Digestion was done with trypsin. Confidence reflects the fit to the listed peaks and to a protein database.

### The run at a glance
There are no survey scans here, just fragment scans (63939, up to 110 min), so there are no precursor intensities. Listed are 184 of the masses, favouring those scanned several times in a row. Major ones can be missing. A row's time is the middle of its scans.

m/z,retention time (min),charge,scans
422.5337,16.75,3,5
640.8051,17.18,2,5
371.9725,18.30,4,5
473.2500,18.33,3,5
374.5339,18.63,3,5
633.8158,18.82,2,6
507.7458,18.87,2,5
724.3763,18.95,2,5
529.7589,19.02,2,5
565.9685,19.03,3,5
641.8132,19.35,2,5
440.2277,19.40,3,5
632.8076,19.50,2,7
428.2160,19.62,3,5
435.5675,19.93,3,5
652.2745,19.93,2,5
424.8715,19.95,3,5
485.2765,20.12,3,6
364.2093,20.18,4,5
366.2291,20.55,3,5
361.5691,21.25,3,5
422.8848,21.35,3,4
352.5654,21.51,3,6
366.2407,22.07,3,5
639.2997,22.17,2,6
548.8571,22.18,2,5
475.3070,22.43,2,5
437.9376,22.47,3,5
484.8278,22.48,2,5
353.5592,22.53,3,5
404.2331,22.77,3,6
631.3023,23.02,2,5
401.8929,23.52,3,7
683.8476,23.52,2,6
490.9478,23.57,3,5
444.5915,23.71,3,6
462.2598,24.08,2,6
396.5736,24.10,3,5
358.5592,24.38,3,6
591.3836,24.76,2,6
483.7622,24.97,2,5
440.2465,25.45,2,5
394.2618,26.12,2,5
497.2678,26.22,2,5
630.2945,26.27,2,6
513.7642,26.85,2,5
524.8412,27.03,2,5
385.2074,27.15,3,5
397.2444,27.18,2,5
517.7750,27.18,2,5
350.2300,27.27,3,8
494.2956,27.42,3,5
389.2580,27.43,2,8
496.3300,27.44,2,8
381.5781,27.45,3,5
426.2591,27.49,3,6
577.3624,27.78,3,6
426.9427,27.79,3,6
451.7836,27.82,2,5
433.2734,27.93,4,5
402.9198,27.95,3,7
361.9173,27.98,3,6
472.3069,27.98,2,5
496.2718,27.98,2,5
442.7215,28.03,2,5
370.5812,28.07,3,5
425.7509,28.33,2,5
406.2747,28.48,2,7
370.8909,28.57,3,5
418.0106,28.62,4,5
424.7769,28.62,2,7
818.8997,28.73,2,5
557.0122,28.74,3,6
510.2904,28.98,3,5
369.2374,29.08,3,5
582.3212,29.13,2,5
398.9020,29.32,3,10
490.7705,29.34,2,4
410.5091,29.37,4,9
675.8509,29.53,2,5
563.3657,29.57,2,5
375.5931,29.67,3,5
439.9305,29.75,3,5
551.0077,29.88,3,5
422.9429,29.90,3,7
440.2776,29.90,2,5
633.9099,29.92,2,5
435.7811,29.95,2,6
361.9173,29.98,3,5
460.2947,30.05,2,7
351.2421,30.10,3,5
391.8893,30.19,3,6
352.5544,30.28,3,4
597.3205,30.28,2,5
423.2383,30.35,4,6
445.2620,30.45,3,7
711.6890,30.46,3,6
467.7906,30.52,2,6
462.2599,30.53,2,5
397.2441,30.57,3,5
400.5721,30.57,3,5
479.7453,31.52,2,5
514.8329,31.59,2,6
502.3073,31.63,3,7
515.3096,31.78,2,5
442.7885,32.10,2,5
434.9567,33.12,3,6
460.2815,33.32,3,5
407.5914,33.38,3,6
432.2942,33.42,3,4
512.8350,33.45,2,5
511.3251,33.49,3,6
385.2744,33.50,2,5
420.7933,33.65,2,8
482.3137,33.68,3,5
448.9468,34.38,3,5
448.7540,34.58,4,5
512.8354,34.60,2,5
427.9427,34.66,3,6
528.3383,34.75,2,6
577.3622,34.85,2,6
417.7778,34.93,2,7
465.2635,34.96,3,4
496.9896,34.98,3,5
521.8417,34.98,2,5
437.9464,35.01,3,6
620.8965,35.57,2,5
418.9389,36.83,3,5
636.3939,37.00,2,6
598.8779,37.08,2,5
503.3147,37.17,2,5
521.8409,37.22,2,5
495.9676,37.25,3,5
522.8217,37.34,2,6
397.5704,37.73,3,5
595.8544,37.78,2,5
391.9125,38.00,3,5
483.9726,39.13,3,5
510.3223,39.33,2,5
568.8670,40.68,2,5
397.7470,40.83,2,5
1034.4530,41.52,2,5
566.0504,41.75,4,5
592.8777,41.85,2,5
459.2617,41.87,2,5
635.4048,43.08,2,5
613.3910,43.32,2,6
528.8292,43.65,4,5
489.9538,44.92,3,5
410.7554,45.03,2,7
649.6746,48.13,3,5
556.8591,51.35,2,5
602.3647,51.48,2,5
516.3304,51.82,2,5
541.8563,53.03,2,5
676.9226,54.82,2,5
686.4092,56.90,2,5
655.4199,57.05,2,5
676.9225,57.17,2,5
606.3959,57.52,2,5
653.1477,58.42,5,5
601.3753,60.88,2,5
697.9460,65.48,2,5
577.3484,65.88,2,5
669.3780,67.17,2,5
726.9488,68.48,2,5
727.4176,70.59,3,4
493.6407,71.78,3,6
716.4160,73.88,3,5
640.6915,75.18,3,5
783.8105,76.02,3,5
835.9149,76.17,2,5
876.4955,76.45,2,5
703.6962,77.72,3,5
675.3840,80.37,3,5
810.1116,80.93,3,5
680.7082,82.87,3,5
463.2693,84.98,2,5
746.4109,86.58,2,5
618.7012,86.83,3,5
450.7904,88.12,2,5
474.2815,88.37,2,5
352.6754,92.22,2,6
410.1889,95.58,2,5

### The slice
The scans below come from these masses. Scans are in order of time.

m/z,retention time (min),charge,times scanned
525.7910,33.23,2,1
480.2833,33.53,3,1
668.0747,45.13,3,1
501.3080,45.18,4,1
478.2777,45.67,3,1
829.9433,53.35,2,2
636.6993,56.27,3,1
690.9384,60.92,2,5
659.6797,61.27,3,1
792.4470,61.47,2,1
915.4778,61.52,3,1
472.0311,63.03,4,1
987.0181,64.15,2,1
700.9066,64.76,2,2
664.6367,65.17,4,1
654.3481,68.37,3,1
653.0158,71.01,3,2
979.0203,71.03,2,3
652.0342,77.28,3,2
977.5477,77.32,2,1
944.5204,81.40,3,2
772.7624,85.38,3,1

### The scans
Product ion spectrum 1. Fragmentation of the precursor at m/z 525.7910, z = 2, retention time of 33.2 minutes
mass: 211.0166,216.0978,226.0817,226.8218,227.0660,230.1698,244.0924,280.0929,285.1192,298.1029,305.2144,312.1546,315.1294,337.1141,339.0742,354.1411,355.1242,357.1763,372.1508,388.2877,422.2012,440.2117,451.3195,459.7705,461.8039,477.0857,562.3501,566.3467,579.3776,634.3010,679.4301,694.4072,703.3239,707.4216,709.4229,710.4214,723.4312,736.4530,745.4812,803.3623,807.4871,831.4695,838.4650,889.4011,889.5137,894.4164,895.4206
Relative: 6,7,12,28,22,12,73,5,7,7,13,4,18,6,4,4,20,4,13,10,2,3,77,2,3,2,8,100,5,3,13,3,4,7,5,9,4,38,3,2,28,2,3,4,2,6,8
Best candidate: DQAGIDK[+304.2071]
Confidence in the match: 98%
Could also be: nothing close
Marked peaks:
a2	216.0978
b2-H2O	226.0817
b2-NH3	227.0660
b2	244.0924
b3-NH3	298.1029
cleaved tag	305.2144
b3	315.1294
b4-H2O	354.1411
b4-NH3	355.1242
AGID internal	357.1763
b4	372.1508
y1	451.3195
y2	566.3467
y3	679.4301
y4	736.4530
y5	807.4871

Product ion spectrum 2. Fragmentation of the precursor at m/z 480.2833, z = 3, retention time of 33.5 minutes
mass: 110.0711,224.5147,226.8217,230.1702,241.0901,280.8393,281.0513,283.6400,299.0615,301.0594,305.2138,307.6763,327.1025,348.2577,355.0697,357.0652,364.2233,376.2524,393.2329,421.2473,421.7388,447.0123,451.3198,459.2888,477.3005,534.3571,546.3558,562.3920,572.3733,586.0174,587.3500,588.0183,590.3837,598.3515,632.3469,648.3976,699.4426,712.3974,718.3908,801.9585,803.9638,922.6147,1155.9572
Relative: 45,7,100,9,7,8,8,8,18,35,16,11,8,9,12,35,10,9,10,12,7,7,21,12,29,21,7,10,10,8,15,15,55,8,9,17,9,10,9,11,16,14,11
Best candidate: [+304.2071]-ATLHNM[+15.9949]K[+304.2071]
Confidence in the match: 99%
Could also be: nothing close
Marked peaks:
H immonium	110.0711
cleaved tag	305.2138
a1	348.2577
b4 2+	364.2233
b1	376.2524
b5 2+	421.2473
y1	451.3198
b2-H2O	459.2888
b2	477.3005
y2-CH4SO	534.3571
a3	562.3920
b3-H2O	572.3733
b3	590.3837
y2	598.3515
y3-CH4SO	648.3976
y3	712.3974

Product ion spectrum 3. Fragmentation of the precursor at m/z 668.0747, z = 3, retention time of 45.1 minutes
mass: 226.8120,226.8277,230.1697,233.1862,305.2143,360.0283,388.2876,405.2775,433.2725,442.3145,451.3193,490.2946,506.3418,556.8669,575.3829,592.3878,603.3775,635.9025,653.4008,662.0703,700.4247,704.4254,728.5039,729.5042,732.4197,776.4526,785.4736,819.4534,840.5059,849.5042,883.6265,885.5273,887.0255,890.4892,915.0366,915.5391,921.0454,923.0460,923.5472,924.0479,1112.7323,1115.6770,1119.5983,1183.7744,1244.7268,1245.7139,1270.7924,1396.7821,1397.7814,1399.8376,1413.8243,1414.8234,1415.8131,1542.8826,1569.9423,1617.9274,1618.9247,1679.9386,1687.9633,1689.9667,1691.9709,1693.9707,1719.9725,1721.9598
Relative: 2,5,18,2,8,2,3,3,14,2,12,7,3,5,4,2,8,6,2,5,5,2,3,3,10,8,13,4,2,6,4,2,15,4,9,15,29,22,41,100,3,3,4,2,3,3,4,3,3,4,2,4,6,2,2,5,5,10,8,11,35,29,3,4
Best candidate: [+304.2071]-QGIESATQK[+304.2071]K[+304.2071]
Confidence in the match: 99%
Could also be: nothing close
Marked peaks:
cleaved tag	305.2143
a1	405.2775
b1	433.2725
y2 2+	442.3145
y1	451.3193
b2	490.2946
y3 2+	506.3418
y4 2+	556.8669
a3	575.3829
y5 2+	592.3878
b3	603.3775
y6 2+	635.9025
p-H2O 3+	662.0703
y7 2+	700.4247
a4	704.4254
b4	732.4197
b9 2+	776.4526
y9 2+	785.4736
b5	819.4534
y2	883.6265
b6	890.4892
y4	1112.7323
b8	1119.5983
y5	1183.7744
y6	1270.7924
y7	1399.8376
y9	1569.9423

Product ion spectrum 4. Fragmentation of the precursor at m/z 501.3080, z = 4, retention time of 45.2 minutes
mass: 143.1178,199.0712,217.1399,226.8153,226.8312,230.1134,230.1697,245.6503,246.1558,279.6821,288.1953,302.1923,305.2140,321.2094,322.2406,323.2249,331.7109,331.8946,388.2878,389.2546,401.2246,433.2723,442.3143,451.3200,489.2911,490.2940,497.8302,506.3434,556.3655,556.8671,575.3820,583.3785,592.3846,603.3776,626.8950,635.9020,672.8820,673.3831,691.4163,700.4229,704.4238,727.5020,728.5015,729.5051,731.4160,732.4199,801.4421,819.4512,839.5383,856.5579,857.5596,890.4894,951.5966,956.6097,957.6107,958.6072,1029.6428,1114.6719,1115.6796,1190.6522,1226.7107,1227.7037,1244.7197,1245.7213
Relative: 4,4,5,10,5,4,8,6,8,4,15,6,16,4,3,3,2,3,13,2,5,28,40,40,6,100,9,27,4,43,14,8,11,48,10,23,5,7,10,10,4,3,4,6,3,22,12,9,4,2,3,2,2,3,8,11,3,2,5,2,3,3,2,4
The same neutral mass as scan 3, in a different charge state and at about the same time. Shared peaks include scan 3's b6, y1, y2 2+, y3 2+, y4 2+, y5 2+, y6 2+ and y7 2+.
Best candidate: [+304.2071]-QGIESATQK[+304.2071]K[+304.2071]
Confidence in the match: 99%
Could also be: nothing close
Marked peaks:
TQ internal	230.1134
cleaved tag	305.2140
b1	433.2723
y2 2+	442.3143
y1	451.3200
b2	490.2940
y3-NH3 2+	497.8302
y3 2+	506.3434
y4 2+	556.8671
a3	575.3820
y5-H2O 2+	583.3785
y5 2+	592.3846
b3	603.3776
y6-H2O 2+	626.8950
y6 2+	635.9020
y7-H2O 2+	691.4163
y7 2+	700.4229
a4	704.4238
b4	732.4199
b5-H2O	801.4421
b5	819.4512
b6	890.4894

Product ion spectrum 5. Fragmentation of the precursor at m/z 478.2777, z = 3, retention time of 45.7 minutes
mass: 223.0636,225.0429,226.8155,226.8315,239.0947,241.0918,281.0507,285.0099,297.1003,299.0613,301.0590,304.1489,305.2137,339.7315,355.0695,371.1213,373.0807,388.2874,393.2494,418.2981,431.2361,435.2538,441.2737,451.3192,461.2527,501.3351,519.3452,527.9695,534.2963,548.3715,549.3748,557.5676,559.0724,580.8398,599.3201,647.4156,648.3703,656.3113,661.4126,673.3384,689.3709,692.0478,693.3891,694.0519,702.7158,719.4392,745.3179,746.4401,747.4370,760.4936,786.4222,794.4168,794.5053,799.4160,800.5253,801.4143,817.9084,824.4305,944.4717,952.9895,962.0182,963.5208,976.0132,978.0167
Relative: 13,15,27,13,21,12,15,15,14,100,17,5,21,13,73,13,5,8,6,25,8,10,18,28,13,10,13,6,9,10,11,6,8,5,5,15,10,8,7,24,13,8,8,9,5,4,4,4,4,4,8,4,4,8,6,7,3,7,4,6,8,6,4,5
Best candidate: [+304.2071]-LTQLNQQQR
Confidence in the match: 90%
Could also be: nothing close
Marked peaks:
cleaved tag	305.2137
b1	418.2981
y3	431.2361
b2-H2O	501.3351
b2	519.3452
y5-NH3	656.3113
y5	673.3384
b4	760.4936
y6	786.4222

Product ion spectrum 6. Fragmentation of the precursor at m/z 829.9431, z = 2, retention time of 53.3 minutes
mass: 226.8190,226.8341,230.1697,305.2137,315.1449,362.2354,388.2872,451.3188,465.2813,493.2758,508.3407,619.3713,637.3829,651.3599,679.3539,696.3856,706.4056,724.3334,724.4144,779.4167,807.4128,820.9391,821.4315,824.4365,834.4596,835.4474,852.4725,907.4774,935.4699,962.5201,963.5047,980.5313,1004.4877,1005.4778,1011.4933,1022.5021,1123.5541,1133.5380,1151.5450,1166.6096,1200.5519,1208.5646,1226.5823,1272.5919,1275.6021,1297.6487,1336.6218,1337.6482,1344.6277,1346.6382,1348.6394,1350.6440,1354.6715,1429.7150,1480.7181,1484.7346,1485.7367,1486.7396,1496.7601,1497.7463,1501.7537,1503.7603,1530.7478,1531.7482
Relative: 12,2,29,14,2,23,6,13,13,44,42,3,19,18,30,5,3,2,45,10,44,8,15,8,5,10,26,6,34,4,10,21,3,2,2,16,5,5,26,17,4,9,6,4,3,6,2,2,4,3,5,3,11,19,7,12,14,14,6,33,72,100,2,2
Best candidate: [+304.2071]-GMWQQSEGK[+304.2071]
Confidence in the match: 99%
Could also be: nothing close
Marked peaks:
cleaved tag	305.2137
WQ internal	315.1449
b1	362.2354
y1	451.3188
a2	465.2813
b2	493.2758
y2	508.3407
y3-H2O	619.3713
y3	637.3829
a3	651.3599
b3	679.3539
y4-H2O	706.4056
y4	724.4144
a4	779.4167
b4	807.4128
p-H2O 2+	820.9391
p-NH3 2+	821.4315
y5-H2O	834.4596
y5-NH3	835.4474
y5	852.4725
a5	907.4774
b5	935.4699
y6-H2O	962.5201
y6-NH3	963.5047
y6	980.5313
b6-H2O	1004.4877
b6-NH3	1005.4778
b6	1022.5021
a7	1123.5541
b7-H2O	1133.5380
b7	1151.5450
y7	1166.6096
b8	1208.5646
y8	1297.6487

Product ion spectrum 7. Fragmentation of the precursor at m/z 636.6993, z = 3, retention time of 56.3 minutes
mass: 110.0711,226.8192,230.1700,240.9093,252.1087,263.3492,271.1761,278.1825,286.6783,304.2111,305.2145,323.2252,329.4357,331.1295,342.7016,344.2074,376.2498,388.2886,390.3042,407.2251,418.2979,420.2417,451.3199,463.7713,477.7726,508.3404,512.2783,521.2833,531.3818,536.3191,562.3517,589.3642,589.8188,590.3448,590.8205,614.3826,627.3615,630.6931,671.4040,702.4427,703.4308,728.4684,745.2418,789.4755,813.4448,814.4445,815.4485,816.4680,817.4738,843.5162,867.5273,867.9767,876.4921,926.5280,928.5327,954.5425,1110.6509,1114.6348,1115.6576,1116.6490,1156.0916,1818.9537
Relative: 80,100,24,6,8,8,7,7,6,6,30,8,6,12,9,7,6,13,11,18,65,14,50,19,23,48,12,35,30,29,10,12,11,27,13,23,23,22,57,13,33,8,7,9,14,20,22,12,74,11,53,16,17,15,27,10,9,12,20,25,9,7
Best candidate: [+304.2071]-N[+0.9840]GLINHSPVYGK[+304.2071]
Confidence in the match: 99%
Could also be: nothing close
Marked peaks:
H immonium	110.0711
NH internal	252.1087
cleaved tag	305.2145
b1	420.2417
y1	451.3199
b6 2+	477.7726
y2	508.3404
b7-H2O 2+	512.2783
b7 2+	521.2833
a3	562.3517
b3	590.3448
p-H2O 3+	630.6931
y3	671.4040
b4	703.4308
a5	789.4755
b5	817.4738
y5	867.5273
b6	954.5425

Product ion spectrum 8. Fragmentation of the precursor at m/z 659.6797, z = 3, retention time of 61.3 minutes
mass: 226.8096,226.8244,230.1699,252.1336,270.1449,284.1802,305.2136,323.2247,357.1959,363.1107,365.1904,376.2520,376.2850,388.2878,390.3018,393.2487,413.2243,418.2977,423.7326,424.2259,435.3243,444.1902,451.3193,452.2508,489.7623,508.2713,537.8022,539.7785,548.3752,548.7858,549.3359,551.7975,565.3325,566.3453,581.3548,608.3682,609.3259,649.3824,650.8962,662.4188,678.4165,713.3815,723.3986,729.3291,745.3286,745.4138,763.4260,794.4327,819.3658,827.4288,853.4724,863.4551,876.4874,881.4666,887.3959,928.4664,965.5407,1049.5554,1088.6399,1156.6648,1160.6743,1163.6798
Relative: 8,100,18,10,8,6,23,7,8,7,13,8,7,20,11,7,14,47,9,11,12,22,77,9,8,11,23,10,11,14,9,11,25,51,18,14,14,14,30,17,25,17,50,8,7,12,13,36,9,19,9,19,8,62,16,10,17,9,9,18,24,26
Best candidate: [+304.2071]-IW[+3.9949]DASPATNM[+15.9949]DK[+304.2071]
Confidence in the match: 90%
Could also be: nothing close
Marked peaks:
PAT-H2O internal	252.1336
PAT internal	270.1449
cleaved tag	305.2136
y3 2+	357.1959
a1	390.3018
b1	418.2977
y1	451.3193
y7-H2O 2+	539.7785
y7 2+	548.7858
y2	566.3453
b2	608.3682
y3-CH4SO	649.3824
y3	713.3815
b3	723.3986
y4-CH4SO	763.4260
b4	794.4327
y4	827.4288
a5	853.4724
b5-H2O	863.4551
b5	881.4666
y5	928.4664
b7	1049.5554

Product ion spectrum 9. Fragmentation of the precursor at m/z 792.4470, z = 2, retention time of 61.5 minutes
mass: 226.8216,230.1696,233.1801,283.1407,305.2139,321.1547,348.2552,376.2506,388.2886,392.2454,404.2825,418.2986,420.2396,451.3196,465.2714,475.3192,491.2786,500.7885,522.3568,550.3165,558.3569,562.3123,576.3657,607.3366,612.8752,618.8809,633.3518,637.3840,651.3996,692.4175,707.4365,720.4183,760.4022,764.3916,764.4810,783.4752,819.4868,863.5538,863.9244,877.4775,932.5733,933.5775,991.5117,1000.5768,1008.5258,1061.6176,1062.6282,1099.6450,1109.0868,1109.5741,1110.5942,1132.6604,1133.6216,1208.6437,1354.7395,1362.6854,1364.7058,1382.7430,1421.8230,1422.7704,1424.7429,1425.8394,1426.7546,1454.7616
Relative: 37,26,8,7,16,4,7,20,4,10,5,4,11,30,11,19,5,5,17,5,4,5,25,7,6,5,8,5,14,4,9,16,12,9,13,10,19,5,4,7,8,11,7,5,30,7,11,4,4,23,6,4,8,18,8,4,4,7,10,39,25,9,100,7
Best candidate: [+304.2071]-AVTPGQAAVFYR
Confidence in the match: 90%
Could also be: nothing close
Marked peaks:
PGQ internal	283.1407
cleaved tag	305.2139
y2-NH3	321.1547
a1	348.2552
b1	376.2506
b2	475.3192
b3-H2O	558.3569
b3	576.3657
b8	1000.5768
y9	1008.5258
b9	1099.6450
y10	1109.5741
y11	1208.6437

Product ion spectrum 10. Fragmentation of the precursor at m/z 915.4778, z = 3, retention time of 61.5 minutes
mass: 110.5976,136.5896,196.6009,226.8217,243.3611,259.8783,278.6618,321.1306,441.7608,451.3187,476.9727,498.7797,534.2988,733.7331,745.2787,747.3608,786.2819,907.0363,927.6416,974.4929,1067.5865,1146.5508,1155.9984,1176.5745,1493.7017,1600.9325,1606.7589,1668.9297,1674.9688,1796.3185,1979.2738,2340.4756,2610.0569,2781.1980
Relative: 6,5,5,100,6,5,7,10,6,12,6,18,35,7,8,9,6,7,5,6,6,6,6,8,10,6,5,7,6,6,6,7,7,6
Best candidate: [+304.2071]-HNINVNAIAPGYMATNNTQQLR
Confidence in the match: 90%
Could also be: nothing close
Marked peaks:
b2 2+	278.6618
b5 2+	441.7608
b6 2+	498.7797
b7 2+	534.2988
y13 2+	747.3608
y8	974.4929
b7	1067.5865
y10	1176.5745
y13	1493.7017

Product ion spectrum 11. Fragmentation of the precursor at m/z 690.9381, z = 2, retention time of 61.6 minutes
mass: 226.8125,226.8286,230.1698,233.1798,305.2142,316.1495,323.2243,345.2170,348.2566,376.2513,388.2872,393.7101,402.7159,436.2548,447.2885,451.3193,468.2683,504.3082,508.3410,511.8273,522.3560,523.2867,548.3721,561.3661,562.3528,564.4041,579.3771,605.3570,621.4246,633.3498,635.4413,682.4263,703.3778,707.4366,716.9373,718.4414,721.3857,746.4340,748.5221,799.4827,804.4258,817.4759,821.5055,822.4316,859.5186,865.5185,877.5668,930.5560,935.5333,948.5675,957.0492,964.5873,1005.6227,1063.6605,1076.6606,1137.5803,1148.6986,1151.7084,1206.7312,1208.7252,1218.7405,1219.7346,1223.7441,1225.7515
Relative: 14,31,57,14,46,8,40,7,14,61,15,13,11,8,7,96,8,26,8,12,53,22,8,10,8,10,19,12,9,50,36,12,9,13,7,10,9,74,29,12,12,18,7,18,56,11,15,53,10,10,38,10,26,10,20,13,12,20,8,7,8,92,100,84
Best candidate: [+304.2071]-AQELLAK[+304.2071]
Confidence in the match: 99%
Could also be: nothing close
Marked peaks:
cleaved tag	305.2142
a1	348.2566
b1	376.2513
y1	451.3193
b2	504.3082
y2	522.3560
a3	605.3570
b3	633.3498
y3	635.4413
p-NH3 2+	682.4263
a4	718.4414
b4	746.4340
y4	748.5221
b5	859.5186
y5	877.5668
b6	930.5560
y6	1005.6227
Probable co-eluting peptide: [+304.2071]-MSPTTVTDPMQQK[+304.2071] [z=3] - b2 523.2867, y2 579.3771, y3 707.4366, b4 721.3857, b5 822.4316, y5 935.5333, b8 1137.5803

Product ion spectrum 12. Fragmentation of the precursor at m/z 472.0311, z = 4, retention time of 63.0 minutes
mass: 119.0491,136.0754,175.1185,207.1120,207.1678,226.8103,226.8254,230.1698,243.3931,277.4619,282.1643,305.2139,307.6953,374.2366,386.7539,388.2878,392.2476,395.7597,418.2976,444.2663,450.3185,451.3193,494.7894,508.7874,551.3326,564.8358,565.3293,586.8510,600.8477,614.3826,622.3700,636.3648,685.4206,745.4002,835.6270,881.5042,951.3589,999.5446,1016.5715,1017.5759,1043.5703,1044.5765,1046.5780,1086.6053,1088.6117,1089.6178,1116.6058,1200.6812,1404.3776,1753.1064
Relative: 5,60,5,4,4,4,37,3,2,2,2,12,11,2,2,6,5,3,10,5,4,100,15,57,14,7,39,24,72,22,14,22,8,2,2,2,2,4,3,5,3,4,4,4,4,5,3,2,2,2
Best candidate: [+304.2071]-LPTRDELAAYK[+304.2071]
Confidence in the match: 99%
Could also be: nothing close
Marked peaks:
Y immonium	136.0754
cleaved tag	305.2139
y2 2+	307.6953
b4 2+	386.7539
b1	418.2976
b5 2+	444.2663
y1	451.3193
b6 2+	508.7874
b7 2+	565.3293
b8 2+	600.8477
y2	614.3826
b9 2+	636.3648
y3	685.4206
b6-NH3	999.5446
b6	1016.5715
b8	1200.6812

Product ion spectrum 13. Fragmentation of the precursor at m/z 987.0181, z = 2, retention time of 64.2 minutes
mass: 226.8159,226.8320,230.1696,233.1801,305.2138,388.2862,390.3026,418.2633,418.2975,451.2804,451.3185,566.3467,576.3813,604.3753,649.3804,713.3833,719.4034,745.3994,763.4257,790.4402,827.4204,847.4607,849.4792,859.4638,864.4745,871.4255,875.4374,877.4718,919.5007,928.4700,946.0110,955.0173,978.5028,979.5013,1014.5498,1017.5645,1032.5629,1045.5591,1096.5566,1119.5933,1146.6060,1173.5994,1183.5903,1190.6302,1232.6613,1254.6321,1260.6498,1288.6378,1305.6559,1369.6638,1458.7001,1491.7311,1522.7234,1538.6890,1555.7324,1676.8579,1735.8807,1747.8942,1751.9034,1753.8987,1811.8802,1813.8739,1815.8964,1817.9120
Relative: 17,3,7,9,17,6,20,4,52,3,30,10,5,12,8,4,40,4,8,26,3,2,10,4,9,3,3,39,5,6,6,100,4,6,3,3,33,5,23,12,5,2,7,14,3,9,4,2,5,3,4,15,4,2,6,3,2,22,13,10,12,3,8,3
Compared with scan 8, this peptide measures about 4.00 Da lighter. Shared peaks include that scan's b1, y1, y2, y3, y4 and y5. Shifted by that mass: scan 8's b2 to 604.3753, b3 to 719.4034, b4 to 790.4402, b5 to 877.4718, b7 to 1045.5591.
Best candidate: [+304.2071]-IWDASPATNM[+15.9949]DK[+304.2071]
Confidence in the match: 99%
Could also be: nothing close
Marked peaks:
cleaved tag	305.2138
a1	390.3026
b1	418.2975
y1	451.3185
y2	566.3467
a2	576.3813
b2	604.3753
y3-CH4SO	649.3804
y3	713.3833
b3	719.4034
y4-CH4SO	763.4257
b4	790.4402
y4	827.4204
a5	849.4792
b5-H2O	859.4638
y5-CH4SO	864.4745
b5	877.4718
y5	928.4700
p-CH4SO 2+	955.0173
p-NH3 2+	978.5028
a7	1017.5645
y7-CH4SO	1032.5629
b7	1045.5591
y7	1096.5566
y8-CH4SO	1119.5933
b8	1146.6060
y8	1183.5903
y9-CH4SO	1190.6302
a9	1232.6613
y9	1254.6321
b9	1260.6498
y10-CH4SO	1305.6559
y10	1369.6638
y11-CH4SO	1491.7311
b11	1522.7234
y11	1555.7324

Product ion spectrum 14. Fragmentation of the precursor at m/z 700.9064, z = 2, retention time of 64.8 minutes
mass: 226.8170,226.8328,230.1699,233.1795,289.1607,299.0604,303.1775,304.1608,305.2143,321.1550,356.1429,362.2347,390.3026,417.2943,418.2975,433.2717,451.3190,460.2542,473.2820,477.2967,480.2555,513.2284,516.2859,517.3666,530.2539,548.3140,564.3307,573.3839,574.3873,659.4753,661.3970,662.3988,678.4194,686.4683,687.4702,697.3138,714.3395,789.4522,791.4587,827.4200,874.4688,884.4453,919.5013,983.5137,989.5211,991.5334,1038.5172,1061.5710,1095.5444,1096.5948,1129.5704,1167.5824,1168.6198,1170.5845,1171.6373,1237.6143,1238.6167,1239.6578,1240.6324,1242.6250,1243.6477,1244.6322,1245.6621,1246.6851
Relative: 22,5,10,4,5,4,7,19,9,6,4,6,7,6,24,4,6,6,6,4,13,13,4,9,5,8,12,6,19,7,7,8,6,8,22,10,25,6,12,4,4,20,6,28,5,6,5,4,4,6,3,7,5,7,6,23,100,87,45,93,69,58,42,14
Best candidate: [+304.2071]-LVGIPSPEER
Confidence in the match: 99%
Could also be: nothing close
Marked peaks:
y2	304.1608
cleaved tag	305.2143
PEE internal	356.1429
a1	390.3026
b1	418.2975
y4-NH3	513.2284
b2	517.3666
y4	530.2539
b3	574.3873
a4	659.4753
b4	687.4702
y6-NH3	697.3138
y6	714.3395
y7	827.4200
y8	884.4453
y9	983.5137
Probable co-eluting peptide: [+304.2071]-TASINLGM[+15.9949]NSSALNIGGR [z=3] - y3 289.1607, b2 477.2967, y5 516.2859, b3 564.3307, b5 791.4587, y9 874.4688

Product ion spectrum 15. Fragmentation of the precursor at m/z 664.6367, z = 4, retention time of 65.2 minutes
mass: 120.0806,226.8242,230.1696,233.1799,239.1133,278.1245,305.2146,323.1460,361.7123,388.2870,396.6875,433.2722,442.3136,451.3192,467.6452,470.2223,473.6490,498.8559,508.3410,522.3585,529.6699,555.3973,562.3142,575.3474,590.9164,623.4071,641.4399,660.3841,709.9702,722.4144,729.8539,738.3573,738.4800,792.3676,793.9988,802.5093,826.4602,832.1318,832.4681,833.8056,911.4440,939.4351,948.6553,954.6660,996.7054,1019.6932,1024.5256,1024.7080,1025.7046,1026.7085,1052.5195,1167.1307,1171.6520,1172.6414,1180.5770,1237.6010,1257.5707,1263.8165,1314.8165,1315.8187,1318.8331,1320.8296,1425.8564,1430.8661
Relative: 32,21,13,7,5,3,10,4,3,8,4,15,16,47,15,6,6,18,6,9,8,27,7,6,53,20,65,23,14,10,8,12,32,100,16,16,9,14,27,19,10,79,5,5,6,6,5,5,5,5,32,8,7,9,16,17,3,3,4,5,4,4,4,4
Best candidate: [+304.2071]-QEDDFIQGHTALLK[+304.2071]K[+304.2071]
Confidence in the match: 99%
Could also be: nothing close
Marked peaks:
F immonium	120.0806
HT internal	239.1133
cleaved tag	305.2146
QGH internal	323.1460
b1	433.2722
y2 2+	442.3136
y1	451.3192
y7 3+	473.6490
y3 2+	498.8559
y4 2+	555.3973
b2	562.3142
y5 2+	590.9164
y6 2+	641.4399
p-NH3 4+	660.3841
y7 2+	709.9702
b10 2+	738.3573
y8 2+	738.4800
b4	792.3676
y9-NH3 2+	793.9988
y9 2+	802.5093
a5	911.4440
b5	939.4351
y3	996.7054
a6	1024.5256
b6	1052.5195
b7	1180.5770
b8	1237.6010
Probable co-eluting peptide: [+304.2071]-VGNFM[+15.9949]DDSAITAK[+304.2071] [z=3] - y2 522.3585, b3 575.3474, y3 623.4071, b4 722.4144, b9 1257.5707

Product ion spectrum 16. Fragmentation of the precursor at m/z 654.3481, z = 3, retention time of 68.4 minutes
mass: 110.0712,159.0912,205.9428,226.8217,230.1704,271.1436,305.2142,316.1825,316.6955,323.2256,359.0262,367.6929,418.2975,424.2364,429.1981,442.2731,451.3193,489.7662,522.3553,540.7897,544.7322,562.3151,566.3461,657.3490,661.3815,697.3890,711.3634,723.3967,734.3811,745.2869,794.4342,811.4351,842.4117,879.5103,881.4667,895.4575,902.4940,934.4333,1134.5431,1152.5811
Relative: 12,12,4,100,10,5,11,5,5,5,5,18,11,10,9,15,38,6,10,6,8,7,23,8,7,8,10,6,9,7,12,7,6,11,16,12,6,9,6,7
Against scan 8, this peptide measures about 15.99 Da lighter. The peaks in common include that scan's b1, b3, b4, b5, y1 and y2. Shifted by that mass, divided by the ion's charge: scan 8's y3 to 697.3890, y4 to 811.4351, y7 2+ to 540.7897.
Best candidate: [+304.2071]-IW[+3.9949]DASPATNMDK[+304.2071]
Confidence in the match: 90%
Could also be: nothing close
Marked peaks:
W immonium	159.0912
cleaved tag	305.2142
b1	418.2975
y1	451.3193
y7 2+	540.7897
y2	566.3461
y3	697.3890
b3	723.3967
b4	794.4342
y4	811.4351
b5	881.4667
y5-NH3	895.4575

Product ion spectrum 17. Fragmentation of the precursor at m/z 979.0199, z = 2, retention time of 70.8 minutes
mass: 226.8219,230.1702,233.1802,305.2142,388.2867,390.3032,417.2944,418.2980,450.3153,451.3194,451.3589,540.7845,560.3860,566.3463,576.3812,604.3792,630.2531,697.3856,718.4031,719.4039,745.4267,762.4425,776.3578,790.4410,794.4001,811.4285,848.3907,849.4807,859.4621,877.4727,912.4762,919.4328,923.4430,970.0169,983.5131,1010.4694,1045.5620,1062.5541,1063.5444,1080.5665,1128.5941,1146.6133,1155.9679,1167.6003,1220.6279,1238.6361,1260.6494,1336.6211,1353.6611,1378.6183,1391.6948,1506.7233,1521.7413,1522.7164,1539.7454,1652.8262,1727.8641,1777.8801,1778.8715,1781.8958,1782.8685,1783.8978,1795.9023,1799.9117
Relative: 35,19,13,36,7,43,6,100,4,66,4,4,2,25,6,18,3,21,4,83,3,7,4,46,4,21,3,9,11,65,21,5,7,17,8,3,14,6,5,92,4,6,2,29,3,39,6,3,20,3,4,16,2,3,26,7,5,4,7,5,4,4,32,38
Against scan 16, the neutral mass is about 4.00 Da lighter. Recurring here: scan 16's b1, y1, y2, y3, y4 and y7 2+. Shifted by that mass: that scan's b3 to 719.4039, b4 to 790.4410, b5 to 877.4727.
Best candidate: [+304.2071]-IWDASPATNMDK[+304.2071]
Confidence in the match: 99%
Could also be: nothing close
Marked peaks:
cleaved tag	305.2142
a1	390.3032
b1	418.2980
y1	451.3194
y7 2+	540.7845
y2	566.3463
a2	576.3812
b2	604.3792
PATNMD internal	630.2531
y3	697.3856
b3	719.4039
a4	762.4425
b4	790.4410
y4-NH3	794.4001
y4	811.4285
a5	849.4807
b5-H2O	859.4621
b5	877.4727
y5	912.4762
p-H2O 2+	970.0169
y6	983.5131
b7	1045.5620
y7-H2O	1062.5541
y7-NH3	1063.5444
y7	1080.5665
b8-H2O	1128.5941
b8	1146.6133
y8	1167.6003
y9-H2O	1220.6279
y9	1238.6361
b9	1260.6494
y10	1353.6611
b10	1391.6948
b11	1506.7233
y11-H2O	1521.7413
y11-NH3	1522.7164
y11	1539.7454

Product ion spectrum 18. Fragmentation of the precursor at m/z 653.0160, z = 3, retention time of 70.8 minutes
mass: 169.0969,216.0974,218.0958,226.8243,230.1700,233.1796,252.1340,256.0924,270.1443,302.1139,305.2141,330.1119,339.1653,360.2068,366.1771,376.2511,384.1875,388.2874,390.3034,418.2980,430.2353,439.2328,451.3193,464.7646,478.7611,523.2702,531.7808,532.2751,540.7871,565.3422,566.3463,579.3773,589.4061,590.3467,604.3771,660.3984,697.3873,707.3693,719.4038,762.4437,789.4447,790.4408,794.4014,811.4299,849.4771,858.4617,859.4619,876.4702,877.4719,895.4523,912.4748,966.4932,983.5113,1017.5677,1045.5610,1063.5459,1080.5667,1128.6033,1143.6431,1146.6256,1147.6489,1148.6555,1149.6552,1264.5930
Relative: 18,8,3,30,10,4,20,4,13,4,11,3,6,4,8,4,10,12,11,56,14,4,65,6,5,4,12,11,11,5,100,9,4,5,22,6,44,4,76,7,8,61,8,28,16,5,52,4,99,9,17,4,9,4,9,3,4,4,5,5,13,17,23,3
The same neutral mass as scan 17, in a different charge state and at about the same time. Shared peaks include that scan's y1, y2, y3, y4, y5, y6, y7 and y7 2+.
Best candidate: [+304.2071]-IWDASPATNMDK[+304.2071]
Confidence in the match: 99%
Could also be: nothing close
Marked peaks:
PA internal	169.0969
TN internal	216.0974
PAT-H2O internal	252.1340
PAT internal	270.1443
WD internal	302.1139
cleaved tag	305.2141
PATN internal	384.1875
a1	390.3034
b1	418.2980
y1	451.3193
y7-H2O 2+	531.7808
y7-NH3 2+	532.2751
y7 2+	540.7871
y2	566.3463
b2	604.3771
y3	697.3873
b3	719.4038
a4	762.4437
b4	790.4408
y4-NH3	794.4014
y4	811.4299
a5	849.4771
b5-H2O	859.4619
b5	877.4719
y5-NH3	895.4523
y5	912.4748
y6-NH3	966.4932
y6	983.5113
a7	1017.5677
b7	1045.5610
y7-NH3	1063.5459
y7	1080.5667
b8-H2O	1128.6033

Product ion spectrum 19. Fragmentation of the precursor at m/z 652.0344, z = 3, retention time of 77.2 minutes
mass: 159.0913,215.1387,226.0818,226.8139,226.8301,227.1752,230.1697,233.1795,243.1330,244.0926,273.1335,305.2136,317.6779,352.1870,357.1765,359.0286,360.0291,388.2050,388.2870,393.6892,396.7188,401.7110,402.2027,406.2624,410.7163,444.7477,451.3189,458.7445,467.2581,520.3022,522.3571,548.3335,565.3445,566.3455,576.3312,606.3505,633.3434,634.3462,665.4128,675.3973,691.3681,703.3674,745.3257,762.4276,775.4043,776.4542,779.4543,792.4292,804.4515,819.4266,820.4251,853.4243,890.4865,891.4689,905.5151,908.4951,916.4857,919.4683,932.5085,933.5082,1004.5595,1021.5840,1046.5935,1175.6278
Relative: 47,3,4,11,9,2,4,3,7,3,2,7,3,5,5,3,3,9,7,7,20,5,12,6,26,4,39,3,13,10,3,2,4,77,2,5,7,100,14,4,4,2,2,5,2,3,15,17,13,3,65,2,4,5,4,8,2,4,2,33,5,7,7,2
Best candidate: [+304.2071]-TNNWLLENVDK[+304.2071]
Confidence in the match: 99%
Could also be: nothing close
Marked peaks:
W immonium	159.0913
LE-CO internal	215.1387
EN-H2O internal	226.0818
LL internal	227.1752
LE internal	243.1330
EN internal	244.0926
cleaved tag	305.2136
LEN internal	357.1765
b1	406.2624
y1	451.3189
b2	520.3022
y2-H2O	548.3335
y2	566.3455
a3	606.3505
b3	634.3462
y3	665.4128
y4-NH3	762.4276
y4	779.4543
a4	792.4292
b4	820.4251
y5-H2O	890.4865
y5-NH3	891.4689
a5	905.5151
y5	908.4951
b5-NH3	916.4857
b5	933.5082
y6-NH3	1004.5595
y6	1021.5840
b6	1046.5935
b7	1175.6278

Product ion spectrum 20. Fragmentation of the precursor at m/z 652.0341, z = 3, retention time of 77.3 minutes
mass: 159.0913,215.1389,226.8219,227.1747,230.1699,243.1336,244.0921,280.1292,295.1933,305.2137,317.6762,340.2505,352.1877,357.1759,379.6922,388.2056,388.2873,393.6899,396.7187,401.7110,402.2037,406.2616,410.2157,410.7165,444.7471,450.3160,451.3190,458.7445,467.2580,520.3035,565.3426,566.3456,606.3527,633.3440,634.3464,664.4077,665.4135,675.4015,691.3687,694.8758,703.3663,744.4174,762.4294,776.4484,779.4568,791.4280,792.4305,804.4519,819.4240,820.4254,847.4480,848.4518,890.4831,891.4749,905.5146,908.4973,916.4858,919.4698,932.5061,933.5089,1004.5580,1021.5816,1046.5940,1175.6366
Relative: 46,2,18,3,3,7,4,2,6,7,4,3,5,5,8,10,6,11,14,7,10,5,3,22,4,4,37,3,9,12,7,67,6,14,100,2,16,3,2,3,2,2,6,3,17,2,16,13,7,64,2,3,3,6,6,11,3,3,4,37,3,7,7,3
The same precursor as scan 19 and at about the same time. Recurring here: that scan's b6, b7, y1, y2, y3, y4, y5 and y6.
Best candidate: [+304.2071]-TNNWLLENVDK[+304.2071]
Confidence in the match: 99%
Could also be: nothing close
Marked peaks:
W immonium	159.0913
LE-CO internal	215.1389
LL internal	227.1747
LE internal	243.1336
EN internal	244.0921
cleaved tag	305.2137
LEN internal	357.1759
b1	406.2616
y1	451.3190
b2	520.3035
y2	566.3456
a3	606.3527
b3	634.3464
y3	665.4135
y4-NH3	762.4294
y4	779.4568
a4	792.4305
b4	820.4254
y5-H2O	890.4831
y5-NH3	891.4749
a5	905.5146
y5	908.4973
b5-NH3	916.4858
b5	933.5089
y6-NH3	1004.5580
y6	1021.5816
b6	1046.5940
b7	1175.6366

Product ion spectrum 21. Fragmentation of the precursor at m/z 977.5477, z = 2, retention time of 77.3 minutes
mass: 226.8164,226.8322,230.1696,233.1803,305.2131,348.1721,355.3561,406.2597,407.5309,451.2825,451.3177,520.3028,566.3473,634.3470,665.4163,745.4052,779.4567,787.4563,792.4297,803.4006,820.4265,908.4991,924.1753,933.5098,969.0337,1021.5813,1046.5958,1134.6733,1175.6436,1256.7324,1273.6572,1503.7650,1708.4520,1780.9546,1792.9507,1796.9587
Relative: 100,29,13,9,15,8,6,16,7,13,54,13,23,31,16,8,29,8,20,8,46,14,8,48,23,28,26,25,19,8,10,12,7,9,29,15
Same neutral mass as scan 20, at another charge and at about the same time. Recurring here: scan 20's b6, b7, y1, y2, y3, y4, y5 and y6.
Best candidate: [+304.2071]-TNNWLLENVDK[+304.2071]
Confidence in the match: 99%
Could also be: nothing close
Marked peaks:
cleaved tag	305.2131
b1	406.2597
y1	451.3177
b2	520.3028
y2	566.3473
b3	634.3470
y3	665.4163
y4	779.4567
a4	792.4297
b4-NH3	803.4006
b4	820.4265
y5	908.4991
b5	933.5098
p-NH3 2+	969.0337
y6	1021.5813
b6	1046.5958
y7	1134.6733
b7	1175.6436
b10	1503.7650

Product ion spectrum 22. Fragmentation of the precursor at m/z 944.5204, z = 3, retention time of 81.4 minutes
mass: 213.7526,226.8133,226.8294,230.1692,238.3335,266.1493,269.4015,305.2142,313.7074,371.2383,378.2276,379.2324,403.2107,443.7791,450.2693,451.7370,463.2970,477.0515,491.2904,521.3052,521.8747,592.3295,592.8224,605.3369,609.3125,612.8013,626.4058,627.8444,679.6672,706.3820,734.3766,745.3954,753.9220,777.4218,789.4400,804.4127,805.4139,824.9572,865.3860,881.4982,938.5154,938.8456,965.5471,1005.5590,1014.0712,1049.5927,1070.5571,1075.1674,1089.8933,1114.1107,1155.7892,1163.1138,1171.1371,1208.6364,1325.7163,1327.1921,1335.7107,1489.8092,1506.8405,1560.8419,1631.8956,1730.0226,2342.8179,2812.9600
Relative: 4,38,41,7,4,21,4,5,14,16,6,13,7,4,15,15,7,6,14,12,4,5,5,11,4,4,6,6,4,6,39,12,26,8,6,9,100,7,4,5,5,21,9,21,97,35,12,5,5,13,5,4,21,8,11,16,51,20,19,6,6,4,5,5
Best candidate: [+304.2071]-WNEAPPALAAPALNLNEEVRPVR
Confidence in the match: 99%
Could also be: nothing close
Marked peaks:
APP internal	266.1493
cleaved tag	305.2142
y5 2+	313.7074
y3	371.2383
y6 2+	378.2276
PPAL internal	379.2324
PPALA internal	450.2693
a1	463.2970
b1	491.2904
PPALAA internal	521.3052
b2	605.3369
y5	626.4058
a3	706.3820
b3	734.3766
y13 2+	753.9220
a4	777.4218
y14 2+	789.4400
b4	805.4139
y15 2+	824.9572
y16 2+	881.4982
p-H2O 3+	938.5154
p-NH3 3+	938.8456
y18 2+	965.5471
y19-NH3 2+	1005.5590
y19 2+	1014.0712
y20 2+	1049.5927
b7	1070.5571
y21 2+	1114.1107
y22 2+	1171.1371
y10-NH3	1208.6364
b10	1325.7163
y13-NH3	1489.8092
y13	1506.8405
y14-NH3	1560.8419
y15-NH3	1631.8956

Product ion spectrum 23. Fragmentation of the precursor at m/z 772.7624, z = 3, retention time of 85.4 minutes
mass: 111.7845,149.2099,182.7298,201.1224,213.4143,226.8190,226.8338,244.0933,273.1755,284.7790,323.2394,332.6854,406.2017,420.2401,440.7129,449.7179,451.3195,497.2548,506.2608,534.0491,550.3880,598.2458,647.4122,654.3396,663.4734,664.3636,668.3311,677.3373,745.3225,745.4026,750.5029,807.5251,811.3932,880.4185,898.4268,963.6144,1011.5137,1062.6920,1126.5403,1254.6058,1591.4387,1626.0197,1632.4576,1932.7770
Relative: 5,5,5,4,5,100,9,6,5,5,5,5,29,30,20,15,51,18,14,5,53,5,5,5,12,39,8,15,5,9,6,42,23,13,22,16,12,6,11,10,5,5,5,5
Best candidate: [+304.2071]-DPFM[+15.9949]SIDQVGVGSLVK[+304.2071]
Confidence in the match: 99%
Could also be: nothing close
Marked peaks:
SI internal	201.1224
DQ internal	244.0933
b1	420.2401
y1	451.3195
y2	550.3880
y3	663.4734
b3	664.3636
y4	750.5029
y5	807.5251
b4	811.3932
b5-H2O	880.4185
b5	898.4268
y7	963.6144
b6	1011.5137
y8	1062.6920
b7	1126.5403
b8	1254.6058

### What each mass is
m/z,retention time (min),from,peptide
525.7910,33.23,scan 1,DQAGIDK[+304.2071]
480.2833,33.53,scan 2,[+304.2071]-ATLHNM[+15.9949]K[+304.2071]
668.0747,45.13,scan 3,[+304.2071]-QGIESATQK[+304.2071]K[+304.2071]
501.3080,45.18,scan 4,[+304.2071]-QGIESATQK[+304.2071]K[+304.2071]
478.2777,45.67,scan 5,[+304.2071]-LTQLNQQQR
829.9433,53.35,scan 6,[+304.2071]-GMWQQSEGK[+304.2071]
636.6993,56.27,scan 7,[+304.2071]-N[+0.9840]GLINHSPVYGK[+304.2071]
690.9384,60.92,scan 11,[+304.2071]-AQELLAK[+304.2071]
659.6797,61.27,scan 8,[+304.2071]-IW[+3.9949]DASPATNM[+15.9949]DK[+304.2071]
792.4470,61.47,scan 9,[+304.2071]-AVTPGQAAVFYR
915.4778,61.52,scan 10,[+304.2071]-HNINVNAIAPGYMATNNTQQLR
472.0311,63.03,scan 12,[+304.2071]-LPTRDELAAYK[+304.2071]
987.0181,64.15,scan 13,[+304.2071]-IWDASPATNM[+15.9949]DK[+304.2071]
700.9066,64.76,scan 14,[+304.2071]-LVGIPSPEER
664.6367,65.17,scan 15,[+304.2071]-QEDDFIQGHTALLK[+304.2071]K[+304.2071]
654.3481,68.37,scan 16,[+304.2071]-IW[+3.9949]DASPATNMDK[+304.2071]
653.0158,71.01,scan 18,[+304.2071]-IWDASPATNMDK[+304.2071]
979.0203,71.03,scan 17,[+304.2071]-IWDASPATNMDK[+304.2071]
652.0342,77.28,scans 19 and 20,[+304.2071]-TNNWLLENVDK[+304.2071]
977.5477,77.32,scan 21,[+304.2071]-TNNWLLENVDK[+304.2071]
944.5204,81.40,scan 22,[+304.2071]-WNEAPPALAAPALNLNEEVRPVR
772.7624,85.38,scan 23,[+304.2071]-DPFM[+15.9949]SIDQVGVGSLVK[+304.2071]